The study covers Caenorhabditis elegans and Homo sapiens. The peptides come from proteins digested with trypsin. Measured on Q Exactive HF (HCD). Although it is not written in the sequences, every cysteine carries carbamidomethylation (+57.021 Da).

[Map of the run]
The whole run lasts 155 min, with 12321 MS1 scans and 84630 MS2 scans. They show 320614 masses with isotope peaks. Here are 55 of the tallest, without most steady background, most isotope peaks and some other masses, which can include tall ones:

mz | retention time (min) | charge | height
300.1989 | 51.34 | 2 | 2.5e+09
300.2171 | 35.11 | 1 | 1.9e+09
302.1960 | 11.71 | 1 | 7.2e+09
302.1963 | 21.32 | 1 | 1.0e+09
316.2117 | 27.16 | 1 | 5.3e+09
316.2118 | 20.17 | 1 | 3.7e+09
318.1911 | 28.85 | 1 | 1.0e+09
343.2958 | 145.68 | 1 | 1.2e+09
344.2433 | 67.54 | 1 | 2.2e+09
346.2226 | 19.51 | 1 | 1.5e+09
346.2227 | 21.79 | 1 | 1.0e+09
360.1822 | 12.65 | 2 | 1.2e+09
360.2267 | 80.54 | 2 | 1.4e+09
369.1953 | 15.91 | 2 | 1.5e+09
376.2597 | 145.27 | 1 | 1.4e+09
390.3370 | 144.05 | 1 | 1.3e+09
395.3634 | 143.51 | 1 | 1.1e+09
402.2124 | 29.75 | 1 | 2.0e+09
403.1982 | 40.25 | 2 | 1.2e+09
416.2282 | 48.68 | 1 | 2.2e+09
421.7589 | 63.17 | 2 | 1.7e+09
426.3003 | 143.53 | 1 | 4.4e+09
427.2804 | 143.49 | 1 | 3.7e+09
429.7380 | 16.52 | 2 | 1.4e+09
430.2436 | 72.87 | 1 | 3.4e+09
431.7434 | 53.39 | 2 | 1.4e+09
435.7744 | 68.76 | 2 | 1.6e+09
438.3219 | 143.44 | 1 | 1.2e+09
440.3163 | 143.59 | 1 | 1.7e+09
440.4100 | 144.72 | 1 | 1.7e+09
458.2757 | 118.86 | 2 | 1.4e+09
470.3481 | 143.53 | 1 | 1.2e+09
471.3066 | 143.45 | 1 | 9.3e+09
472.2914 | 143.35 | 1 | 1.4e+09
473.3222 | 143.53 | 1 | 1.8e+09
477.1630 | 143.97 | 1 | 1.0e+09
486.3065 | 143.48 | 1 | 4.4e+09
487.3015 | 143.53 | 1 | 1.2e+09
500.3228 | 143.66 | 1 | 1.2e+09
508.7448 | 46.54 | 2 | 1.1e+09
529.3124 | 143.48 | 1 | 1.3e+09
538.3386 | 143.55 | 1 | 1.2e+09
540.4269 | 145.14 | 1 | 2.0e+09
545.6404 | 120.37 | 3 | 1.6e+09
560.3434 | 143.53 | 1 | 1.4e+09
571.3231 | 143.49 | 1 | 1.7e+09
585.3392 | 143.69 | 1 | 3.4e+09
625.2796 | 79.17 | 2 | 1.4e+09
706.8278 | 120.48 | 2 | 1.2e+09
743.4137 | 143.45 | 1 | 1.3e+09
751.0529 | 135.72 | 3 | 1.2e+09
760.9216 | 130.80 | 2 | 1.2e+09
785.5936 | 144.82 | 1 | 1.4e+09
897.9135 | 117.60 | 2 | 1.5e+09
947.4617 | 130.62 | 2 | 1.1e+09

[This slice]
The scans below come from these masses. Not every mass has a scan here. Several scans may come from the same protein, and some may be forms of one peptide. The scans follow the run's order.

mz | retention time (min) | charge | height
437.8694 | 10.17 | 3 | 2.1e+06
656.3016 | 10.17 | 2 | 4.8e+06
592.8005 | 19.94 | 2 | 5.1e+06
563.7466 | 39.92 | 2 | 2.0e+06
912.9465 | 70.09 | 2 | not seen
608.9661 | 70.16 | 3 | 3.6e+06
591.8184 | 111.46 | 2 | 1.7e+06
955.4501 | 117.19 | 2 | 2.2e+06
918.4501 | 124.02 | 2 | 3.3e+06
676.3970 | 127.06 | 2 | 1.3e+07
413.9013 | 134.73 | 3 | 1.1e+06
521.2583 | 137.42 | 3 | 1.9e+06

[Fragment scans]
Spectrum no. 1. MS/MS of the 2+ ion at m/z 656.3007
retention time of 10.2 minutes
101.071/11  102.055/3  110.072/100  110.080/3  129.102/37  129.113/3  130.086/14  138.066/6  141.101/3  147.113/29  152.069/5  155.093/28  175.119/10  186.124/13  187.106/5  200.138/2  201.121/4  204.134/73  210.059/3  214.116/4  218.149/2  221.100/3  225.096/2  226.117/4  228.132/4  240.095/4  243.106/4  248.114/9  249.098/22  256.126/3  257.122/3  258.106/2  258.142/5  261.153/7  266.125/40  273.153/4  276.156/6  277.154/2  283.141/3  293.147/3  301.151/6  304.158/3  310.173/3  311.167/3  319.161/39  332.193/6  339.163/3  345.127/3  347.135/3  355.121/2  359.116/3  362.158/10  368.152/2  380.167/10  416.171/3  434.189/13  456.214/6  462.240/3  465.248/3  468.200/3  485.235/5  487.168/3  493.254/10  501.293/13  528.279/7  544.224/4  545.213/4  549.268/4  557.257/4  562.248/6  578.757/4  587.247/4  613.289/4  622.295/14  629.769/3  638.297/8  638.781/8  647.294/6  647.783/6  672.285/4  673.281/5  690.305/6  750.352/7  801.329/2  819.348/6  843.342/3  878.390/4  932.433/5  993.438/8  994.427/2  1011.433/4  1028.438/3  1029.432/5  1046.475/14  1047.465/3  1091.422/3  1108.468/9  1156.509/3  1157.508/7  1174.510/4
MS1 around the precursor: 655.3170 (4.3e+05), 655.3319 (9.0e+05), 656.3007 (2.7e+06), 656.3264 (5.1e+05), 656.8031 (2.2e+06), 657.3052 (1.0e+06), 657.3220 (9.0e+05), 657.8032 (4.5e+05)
Fragment ions: Imm-Q = 101.07; Imm-E = 102.06; Imm-H = 110.07; y1-18 = 129.10; y1-17 = 130.09; y1 = 147.11; y2-18 = 186.12; y2-17 = 187.11; y2 = 204.13; b2-18 = 248.11; b2-17 = 249.10; QQ internal = 257.12; EQ internal = 258.11; b2 = 266.13; y3-18 = 301.15; y3 = 319.16; b3-18 = 362.16; b3 = 380.17; y4 = 434.19; QNLE internal = 485.24; b4 = 493.25; y5 = 562.25; b5 = 622.30; p-18^2 = 647.29; p-17^2 = 647.78; y6-17 = 673.28; y6 = 690.31; b6 = 750.35; y7 = 819.35; y8 = 932.43; b8 = 993.44; y9 = 1046.48; b9 = 1108.47; y10-17 = 1157.51
Best match: HQNLEQQDN(deam)GK, probability 0.99
Protein: Ubiquitin carboxyl-terminal hydrolase (usp-5, P91502)

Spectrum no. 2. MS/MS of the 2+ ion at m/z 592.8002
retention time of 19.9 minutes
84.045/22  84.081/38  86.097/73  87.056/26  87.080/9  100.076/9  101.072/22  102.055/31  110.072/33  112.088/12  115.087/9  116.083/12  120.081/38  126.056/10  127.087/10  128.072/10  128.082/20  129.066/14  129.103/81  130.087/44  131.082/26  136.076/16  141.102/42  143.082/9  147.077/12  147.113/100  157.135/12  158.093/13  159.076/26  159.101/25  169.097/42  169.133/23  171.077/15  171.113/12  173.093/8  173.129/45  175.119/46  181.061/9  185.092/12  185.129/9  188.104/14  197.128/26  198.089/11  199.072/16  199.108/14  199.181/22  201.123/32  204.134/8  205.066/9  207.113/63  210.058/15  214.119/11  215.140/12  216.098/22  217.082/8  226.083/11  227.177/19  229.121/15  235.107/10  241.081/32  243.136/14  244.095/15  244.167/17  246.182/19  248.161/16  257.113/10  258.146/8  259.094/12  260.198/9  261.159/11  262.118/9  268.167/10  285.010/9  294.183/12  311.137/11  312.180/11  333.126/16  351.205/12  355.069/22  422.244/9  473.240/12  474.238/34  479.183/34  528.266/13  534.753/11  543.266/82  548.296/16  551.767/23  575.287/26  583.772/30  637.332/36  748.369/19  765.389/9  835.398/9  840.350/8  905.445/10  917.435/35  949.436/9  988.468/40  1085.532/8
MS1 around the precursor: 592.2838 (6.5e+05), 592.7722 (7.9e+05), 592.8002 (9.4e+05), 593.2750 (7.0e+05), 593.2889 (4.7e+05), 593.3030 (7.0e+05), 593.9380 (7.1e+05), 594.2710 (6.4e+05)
Fragment ions: Imm-E-18 = 84.05; Imm-K-17 = 84.08; Imm-N = 87.06; Imm-Q = 101.07; Imm-E = 102.06; y1-18 = 129.10; y1-17 = 130.09; y1 = 147.11; a2 = 169.13; b2 = 197.13; y2 = 246.18; b3 = 268.17; y10-17^2 = 534.75; y10^2 = 543.27; y8 = 917.44; y9 = 988.47; y10 = 1085.53
Best match: VPAGNENQEVK, probability 0.99
Protein: Uracil-DNA glycosylase (ung-1, Q9U221)

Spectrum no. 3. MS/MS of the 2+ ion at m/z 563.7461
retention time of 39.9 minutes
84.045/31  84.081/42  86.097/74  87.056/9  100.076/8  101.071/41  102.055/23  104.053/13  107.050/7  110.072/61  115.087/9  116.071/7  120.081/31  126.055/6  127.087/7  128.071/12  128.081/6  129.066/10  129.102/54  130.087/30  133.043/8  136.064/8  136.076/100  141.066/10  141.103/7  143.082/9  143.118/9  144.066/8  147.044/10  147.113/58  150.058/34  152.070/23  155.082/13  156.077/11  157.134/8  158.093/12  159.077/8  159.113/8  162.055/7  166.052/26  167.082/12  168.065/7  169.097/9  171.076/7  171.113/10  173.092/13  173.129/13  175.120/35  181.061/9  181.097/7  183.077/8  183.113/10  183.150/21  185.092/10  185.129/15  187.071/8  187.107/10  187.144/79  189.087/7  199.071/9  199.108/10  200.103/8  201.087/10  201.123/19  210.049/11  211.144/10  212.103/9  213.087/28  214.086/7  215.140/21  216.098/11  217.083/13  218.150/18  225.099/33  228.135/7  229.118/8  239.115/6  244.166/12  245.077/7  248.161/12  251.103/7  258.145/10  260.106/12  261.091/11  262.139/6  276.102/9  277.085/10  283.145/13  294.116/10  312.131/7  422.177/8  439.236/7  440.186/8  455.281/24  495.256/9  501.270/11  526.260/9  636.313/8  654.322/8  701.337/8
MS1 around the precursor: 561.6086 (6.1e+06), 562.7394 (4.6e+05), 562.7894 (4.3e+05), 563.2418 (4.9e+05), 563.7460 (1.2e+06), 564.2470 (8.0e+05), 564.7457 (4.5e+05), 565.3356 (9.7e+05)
Fragment ions: none made
Best match: no confident match

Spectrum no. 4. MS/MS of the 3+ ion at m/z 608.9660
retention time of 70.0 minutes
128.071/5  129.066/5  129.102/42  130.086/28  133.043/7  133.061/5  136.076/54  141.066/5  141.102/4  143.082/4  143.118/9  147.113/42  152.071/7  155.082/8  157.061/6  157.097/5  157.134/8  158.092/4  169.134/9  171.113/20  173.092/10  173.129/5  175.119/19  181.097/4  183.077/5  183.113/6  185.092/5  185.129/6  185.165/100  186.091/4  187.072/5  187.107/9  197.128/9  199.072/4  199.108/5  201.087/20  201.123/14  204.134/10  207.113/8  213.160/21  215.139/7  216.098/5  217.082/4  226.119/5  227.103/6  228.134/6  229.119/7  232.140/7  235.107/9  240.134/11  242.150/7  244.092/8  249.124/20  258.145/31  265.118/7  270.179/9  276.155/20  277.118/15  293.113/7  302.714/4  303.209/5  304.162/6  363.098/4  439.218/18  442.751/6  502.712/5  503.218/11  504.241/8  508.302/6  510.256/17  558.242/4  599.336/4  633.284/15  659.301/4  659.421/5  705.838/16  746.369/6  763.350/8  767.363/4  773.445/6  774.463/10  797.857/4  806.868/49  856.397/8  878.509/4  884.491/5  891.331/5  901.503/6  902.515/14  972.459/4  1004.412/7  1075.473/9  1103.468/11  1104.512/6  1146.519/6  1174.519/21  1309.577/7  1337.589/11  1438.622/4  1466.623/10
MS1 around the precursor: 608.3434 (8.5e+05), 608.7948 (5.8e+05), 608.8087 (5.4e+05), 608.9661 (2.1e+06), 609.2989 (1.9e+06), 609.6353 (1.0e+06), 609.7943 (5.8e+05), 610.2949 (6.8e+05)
Fragment ions: y1-18 = 129.10; y1-17 = 130.09; Imm-C(cam) = 133.04; Imm-Y = 136.08; y1 = 147.11; a2 = 185.17; b2 = 213.16; y2-18 = 258.15; y2 = 276.16; SDC internal = 363.10; y3 = 439.22; y4 = 510.26; y11^2 = 705.84; y12^2 = 763.35; y13-18^2 = 797.86; y13^2 = 806.87; y14^2 = 856.40; y7 = 878.51; b9 = 1103.47
Best match: LVSDCEQDRLVAYEK, probability 0.99
Protein: MPN domain-containing protein (CELE_F25H2.4, Q93568)

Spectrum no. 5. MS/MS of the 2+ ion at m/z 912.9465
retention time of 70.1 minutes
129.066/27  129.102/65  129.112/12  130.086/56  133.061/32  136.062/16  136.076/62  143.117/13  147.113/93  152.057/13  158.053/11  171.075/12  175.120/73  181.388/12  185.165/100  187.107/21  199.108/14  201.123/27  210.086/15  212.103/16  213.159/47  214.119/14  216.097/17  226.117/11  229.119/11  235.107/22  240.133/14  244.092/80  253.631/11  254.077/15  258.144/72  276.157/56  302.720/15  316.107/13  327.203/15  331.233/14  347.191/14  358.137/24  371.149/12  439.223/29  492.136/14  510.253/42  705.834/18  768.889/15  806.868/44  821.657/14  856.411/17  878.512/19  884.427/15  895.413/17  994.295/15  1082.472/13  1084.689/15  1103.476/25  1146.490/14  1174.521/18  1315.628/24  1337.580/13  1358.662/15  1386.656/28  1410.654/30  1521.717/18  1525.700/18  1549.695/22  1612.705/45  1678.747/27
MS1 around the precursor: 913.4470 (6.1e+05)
Same neutral mass as scan 4, in a different charge state and at about the same time. The peaks in common include that scan's y1, y2, y3, y4, y7, y11^2, y13^2 and y14^2.
Fragment ions: y1-18 = 129.10; Imm-R = 129.11; y1-17 = 130.09; Imm-Y = 136.08; y1 = 147.11; a2 = 185.17; VS internal = 187.11; b2 = 213.16; QD-28 internal = 216.10; AY internal = 235.11; QD internal = 244.09; y2-18 = 258.14; y2 = 276.16; y3 = 439.22; SDCE internal = 492.14; y4 = 510.25; y11^2 = 705.83; y13^2 = 806.87; y14^2 = 856.41; y7 = 878.51; b9 = 1103.48; b11 = 1315.63; a12 = 1358.66; b12 = 1386.66; y11 = 1410.65; y12 = 1525.70; y13 = 1612.71; b14 = 1678.75
Best match: LVSDCEQDRLVAYEK, probability 0.99
Protein: MPN domain-containing protein (CELE_F25H2.4, Q93568)

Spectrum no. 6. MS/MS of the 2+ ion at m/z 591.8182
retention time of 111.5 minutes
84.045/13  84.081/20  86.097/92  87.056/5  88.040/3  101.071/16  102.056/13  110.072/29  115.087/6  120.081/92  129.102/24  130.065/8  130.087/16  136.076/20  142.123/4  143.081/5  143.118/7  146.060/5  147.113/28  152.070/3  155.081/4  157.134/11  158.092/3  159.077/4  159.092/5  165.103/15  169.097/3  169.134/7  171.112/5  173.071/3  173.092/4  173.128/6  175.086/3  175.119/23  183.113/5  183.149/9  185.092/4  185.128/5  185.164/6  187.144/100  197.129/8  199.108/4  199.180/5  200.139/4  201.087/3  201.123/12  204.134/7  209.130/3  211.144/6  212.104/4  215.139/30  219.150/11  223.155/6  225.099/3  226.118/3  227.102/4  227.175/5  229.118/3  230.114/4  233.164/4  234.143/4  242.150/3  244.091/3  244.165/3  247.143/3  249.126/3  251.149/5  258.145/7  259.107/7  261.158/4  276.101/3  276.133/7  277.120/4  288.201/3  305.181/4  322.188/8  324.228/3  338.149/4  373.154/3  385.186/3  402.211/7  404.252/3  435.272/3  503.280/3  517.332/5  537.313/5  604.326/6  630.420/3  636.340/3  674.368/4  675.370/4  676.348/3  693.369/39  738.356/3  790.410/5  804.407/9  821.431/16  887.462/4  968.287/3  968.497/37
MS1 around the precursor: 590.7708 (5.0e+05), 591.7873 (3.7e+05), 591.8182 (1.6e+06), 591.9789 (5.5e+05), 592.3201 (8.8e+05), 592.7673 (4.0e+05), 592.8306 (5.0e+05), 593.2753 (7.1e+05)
Fragment ions: Imm-Q-17 = 84.05; Imm-L/I = 86.10; Imm-N = 87.06; Imm-Q = 101.07; Imm-F = 120.08; y1-17 = 158.09; y1 = 175.12; a2 = 187.14; b2-18 = 197.13; b2 = 215.14; IF-28 internal = 233.16; IF internal = 261.16; FQ internal = 276.13; y2 = 288.20; y7-18^2 = 402.21; y3 = 435.27; y6-17 = 676.35; y6 = 693.37; y7-17 = 804.41; y7 = 821.43; y8 = 968.50
Best match: TIFQGSNFLR, probability 0.99
Protein: MPN domain-containing protein (CELE_F25H2.4, Q93568)

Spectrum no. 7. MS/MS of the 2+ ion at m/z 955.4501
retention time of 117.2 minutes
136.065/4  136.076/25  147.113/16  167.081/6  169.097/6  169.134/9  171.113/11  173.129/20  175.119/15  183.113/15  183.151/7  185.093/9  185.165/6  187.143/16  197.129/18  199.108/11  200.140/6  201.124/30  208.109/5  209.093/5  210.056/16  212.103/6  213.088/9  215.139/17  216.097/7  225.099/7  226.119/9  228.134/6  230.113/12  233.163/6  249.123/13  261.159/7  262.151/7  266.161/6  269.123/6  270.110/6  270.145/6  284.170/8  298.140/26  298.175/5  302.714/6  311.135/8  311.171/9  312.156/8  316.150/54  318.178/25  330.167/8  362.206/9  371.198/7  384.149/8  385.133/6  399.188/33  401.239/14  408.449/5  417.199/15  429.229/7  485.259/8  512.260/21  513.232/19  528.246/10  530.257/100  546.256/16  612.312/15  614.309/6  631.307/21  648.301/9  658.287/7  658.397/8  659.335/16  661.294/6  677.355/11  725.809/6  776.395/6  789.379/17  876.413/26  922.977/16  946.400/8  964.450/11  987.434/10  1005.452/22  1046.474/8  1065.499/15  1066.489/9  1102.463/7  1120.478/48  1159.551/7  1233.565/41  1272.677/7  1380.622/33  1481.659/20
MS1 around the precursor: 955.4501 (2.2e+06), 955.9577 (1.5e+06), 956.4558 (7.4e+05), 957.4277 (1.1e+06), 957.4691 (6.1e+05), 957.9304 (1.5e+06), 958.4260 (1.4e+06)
Fragment ions: y1 = 147.11; TP-28 internal = 171.11; a2 = 173.13; b2-18 = 183.11; PD-28 internal = 185.09; LT-28 internal = 187.14; LT-18 internal = 197.13; TP internal = 199.11; b2 = 201.12; PD internal = 213.09; LT internal = 215.14; TF internal = 249.12; y2 = 261.16; PDG internal = 270.11; b3-18 = 298.14; DLT-18 internal = 312.16; b3 = 316.15; y3 = 318.18; DLT internal = 330.17; LTF internal = 362.21; a4 = 401.24; SDLT internal = 417.20; b4 = 429.23; y5-17 = 513.23; y5 = 530.26; y6 = 631.31; b6-18 = 659.34; b6 = 677.36; y8 = 789.38; y9 = 876.41; y10-18 = 987.43; y10 = 1005.45; y11-18 = 1102.46; y11 = 1120.48; y12 = 1233.57; y13 = 1380.62; y14 = 1481.66
Best match: ISDLTFLDESGTTPDGNK, probability 0.90
Protein: Autophagy-related protein 11 C-terminal domain-containing protein (epg-7, Q22342)

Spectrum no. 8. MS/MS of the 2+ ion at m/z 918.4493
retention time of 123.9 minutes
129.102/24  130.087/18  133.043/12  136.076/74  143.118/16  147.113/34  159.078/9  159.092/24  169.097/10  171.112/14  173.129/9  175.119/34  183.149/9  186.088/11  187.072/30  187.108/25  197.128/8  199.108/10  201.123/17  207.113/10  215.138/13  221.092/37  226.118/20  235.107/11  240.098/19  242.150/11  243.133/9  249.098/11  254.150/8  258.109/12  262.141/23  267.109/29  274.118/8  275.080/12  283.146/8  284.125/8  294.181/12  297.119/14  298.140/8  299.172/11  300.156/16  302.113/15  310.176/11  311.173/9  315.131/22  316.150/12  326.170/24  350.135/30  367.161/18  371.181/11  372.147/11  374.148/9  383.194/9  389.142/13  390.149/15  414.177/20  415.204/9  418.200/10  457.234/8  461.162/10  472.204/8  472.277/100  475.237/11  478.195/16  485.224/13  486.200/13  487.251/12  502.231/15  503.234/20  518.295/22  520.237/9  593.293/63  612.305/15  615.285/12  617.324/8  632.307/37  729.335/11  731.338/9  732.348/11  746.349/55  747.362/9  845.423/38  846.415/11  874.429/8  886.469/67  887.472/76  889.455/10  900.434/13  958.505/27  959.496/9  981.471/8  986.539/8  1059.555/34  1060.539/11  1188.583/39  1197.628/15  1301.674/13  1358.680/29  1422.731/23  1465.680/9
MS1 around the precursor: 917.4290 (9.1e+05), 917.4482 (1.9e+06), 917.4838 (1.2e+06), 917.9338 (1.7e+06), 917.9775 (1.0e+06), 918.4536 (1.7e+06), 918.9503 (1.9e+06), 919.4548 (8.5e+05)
Fragment ions: y1-18 = 129.10; y1-17 = 130.09; Imm-C(cam) = 133.04; Imm-Y = 136.08; y1 = 147.11; b2 = 221.09; y2 = 262.14; GEQ-18 internal = 297.12; QGL internal = 299.17; GLE internal = 300.16; GEQ internal = 315.13; PLD internal = 326.17; b3 = 350.14; VNC internal = 374.15; b4-17 = 461.16; y4 = 472.28; b4 = 478.20; CPLD internal = 486.20; y5-17 = 615.29; y5 = 632.31; y6-17 = 729.34; y6 = 746.35; y7 = 845.42; y8 = 958.51; y9 = 1059.56; y10 = 1188.58; y11 = 1301.67; y12 = 1358.68
Best match: YGEQGLETLVNCPLDK, probability 0.99
Protein: Ubiquitin carboxyl-terminal hydrolase (usp-5, P91502)

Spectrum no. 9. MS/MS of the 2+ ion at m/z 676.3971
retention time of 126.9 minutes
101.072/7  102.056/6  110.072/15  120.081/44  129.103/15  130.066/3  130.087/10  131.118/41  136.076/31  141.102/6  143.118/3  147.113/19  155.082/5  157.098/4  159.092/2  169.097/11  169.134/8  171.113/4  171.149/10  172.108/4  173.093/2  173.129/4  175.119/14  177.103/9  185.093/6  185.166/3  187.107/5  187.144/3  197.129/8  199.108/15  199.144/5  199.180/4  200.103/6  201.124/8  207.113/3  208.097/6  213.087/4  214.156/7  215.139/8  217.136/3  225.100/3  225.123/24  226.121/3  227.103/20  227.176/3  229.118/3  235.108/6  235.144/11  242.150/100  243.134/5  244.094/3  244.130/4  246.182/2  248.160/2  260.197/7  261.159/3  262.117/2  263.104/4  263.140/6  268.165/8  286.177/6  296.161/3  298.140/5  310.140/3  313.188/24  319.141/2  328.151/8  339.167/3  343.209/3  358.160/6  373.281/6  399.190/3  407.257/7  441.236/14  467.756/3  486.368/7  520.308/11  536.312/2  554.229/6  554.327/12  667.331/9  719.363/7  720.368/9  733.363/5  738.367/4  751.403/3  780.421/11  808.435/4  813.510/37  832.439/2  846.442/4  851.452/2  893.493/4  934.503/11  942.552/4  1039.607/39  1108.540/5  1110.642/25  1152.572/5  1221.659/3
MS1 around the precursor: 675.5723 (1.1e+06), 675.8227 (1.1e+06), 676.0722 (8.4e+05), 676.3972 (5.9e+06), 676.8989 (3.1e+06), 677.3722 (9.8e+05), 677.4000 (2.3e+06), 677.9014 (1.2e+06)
Fragment ions: Imm-Q = 101.07; Imm-E = 102.06; y1-18 = 129.10; y1-17 = 130.09; y1 = 147.11; a2 = 214.16; b2-17 = 225.12; b2 = 242.15; y2 = 260.20; b3-17 = 296.16; APE internal = 298.14; EPT-18 internal = 310.14; b3 = 313.19; EPT internal = 328.15; y3 = 373.28; y7^2 = 407.26; PTEI internal = 441.24; y4 = 486.37; y9^2 = 520.31; PEPTEI internal = 667.33; y7 = 813.51; y8 = 942.55; y9 = 1039.61; y10 = 1110.64
Best match: LQAPEPTEILLK, probability 0.99
Protein: Uracil-DNA glycosylase (ung-1, Q9U221)

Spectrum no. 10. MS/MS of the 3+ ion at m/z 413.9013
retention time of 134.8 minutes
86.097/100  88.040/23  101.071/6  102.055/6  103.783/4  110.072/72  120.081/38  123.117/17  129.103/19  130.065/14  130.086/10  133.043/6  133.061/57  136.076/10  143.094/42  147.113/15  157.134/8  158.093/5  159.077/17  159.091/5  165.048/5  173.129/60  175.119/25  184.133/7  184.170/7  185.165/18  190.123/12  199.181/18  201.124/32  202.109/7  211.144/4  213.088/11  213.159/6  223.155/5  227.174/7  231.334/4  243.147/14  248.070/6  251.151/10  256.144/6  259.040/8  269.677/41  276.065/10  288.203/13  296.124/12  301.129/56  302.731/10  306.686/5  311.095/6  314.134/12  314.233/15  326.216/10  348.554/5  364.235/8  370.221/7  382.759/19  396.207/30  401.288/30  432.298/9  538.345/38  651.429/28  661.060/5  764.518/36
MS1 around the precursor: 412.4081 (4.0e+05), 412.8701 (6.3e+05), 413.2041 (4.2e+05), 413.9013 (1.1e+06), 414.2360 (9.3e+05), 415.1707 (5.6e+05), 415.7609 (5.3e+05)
Fragment ions: Imm-L/I = 86.10; a1 = 88.04; Imm-H = 110.07; Imm-C(cam) = 133.04; y1-17 = 158.09; TV-28 internal = 173.13; y1 = 175.12; VL-28 internal = 185.17; LL-28 internal = 199.18; TV internal = 201.12; VL internal = 213.16; LH-28 internal = 223.16; LL internal = 227.17; a2 = 248.07; LH internal = 251.15; y4^2 = 269.68; b2 = 276.07; y2 = 288.20; y5^2 = 326.22; LLH internal = 364.24; y6^2 = 382.76; y3 = 401.29; y7^2 = 432.30; y4 = 538.35; y5 = 651.43; y6 = 764.52
Best match: DCTVLLHLLR, probability 0.99
Protein: Probable FAD synthase (flad-1, Q22017)

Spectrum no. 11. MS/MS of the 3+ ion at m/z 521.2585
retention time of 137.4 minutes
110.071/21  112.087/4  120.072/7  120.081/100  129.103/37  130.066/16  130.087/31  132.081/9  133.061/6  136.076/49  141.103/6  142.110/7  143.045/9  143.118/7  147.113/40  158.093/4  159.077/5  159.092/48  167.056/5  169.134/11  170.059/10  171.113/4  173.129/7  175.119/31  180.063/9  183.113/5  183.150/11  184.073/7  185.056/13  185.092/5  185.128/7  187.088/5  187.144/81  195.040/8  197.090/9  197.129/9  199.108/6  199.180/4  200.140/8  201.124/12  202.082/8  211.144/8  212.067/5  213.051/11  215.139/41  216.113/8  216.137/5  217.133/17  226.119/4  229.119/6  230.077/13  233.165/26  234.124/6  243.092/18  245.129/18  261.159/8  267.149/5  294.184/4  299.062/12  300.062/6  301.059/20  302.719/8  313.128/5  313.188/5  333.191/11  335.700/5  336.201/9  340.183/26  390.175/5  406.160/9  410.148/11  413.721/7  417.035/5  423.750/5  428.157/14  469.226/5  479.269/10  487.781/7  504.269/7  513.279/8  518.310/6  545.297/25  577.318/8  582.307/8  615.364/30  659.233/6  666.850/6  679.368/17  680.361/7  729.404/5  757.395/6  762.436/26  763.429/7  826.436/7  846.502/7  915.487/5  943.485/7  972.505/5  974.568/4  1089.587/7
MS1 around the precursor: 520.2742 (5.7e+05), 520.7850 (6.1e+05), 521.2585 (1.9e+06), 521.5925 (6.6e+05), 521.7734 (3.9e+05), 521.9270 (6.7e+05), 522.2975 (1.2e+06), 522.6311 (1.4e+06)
Fragment ions: Imm-R-17 = 112.09; Imm-F = 120.08; y1-18 = 129.10; y1-17 = 130.09; y1 = 147.11; Imm-W = 159.09; a2 = 202.08; b2-18 = 212.07; b2-17 = 213.05; b2 = 230.08; y2 = 333.19; y6^2 = 423.75; y7-17^2 = 479.27; y7^2 = 487.78; DQLR internal = 513.28; y8^2 = 545.30; y4 = 577.32; y10^2 = 666.85; y6 = 846.50; y7 = 974.57; y8 = 1089.59
Best match: DNGWDQLRPFWK, probability 0.99
Protein: Isovaleryl-CoA dehydrogenase, mitochondrial (ivd-1, G5EEH6)

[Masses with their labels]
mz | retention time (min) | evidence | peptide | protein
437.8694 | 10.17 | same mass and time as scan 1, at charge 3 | HQNLEQQDN(deam)GK | usp-5
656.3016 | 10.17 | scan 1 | HQNLEQQDN(deam)GK | usp-5
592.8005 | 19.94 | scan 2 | VPAGNENQEVK | ung-1
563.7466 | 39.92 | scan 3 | unknown | -
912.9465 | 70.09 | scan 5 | LVSDCEQDRLVAYEK | MPN domain-containing protein (Q93568)
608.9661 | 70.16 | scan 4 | LVSDCEQDRLVAYEK | MPN domain-containing protein (Q93568)
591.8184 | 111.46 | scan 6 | TIFQGSNFLR | MPN domain-containing protein (Q93568)
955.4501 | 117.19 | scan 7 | ISDLTFLDESGTTPDGNK | epg-7
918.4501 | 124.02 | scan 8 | YGEQGLETLVNCPLDK | usp-5
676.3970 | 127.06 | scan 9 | LQAPEPTEILLK | ung-1
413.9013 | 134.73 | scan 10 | DCTVLLHLLR | flad-1
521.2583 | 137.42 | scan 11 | DNGWDQLRPFWK | ivd-1

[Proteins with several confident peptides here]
- Scans 1 and 8: 2 peptides of Ubiquitin carboxyl-terminal hydrolase (usp-5, P91502). These scans cover residues 166-176 and 347-362 of its 789 residues.
- Scans 2 and 9: 2 peptides of Uracil-DNA glycosylase (ung-1, Q9U221). These scans cover residues 33-43 and 47-58 of its 282 residues.
- Scans 4, 5 and 6: 2 peptides of MPN domain-containing protein (CELE_F25H2.4, Q93568). These scans cover residues 118-132 and 142-151 of its 196 residues.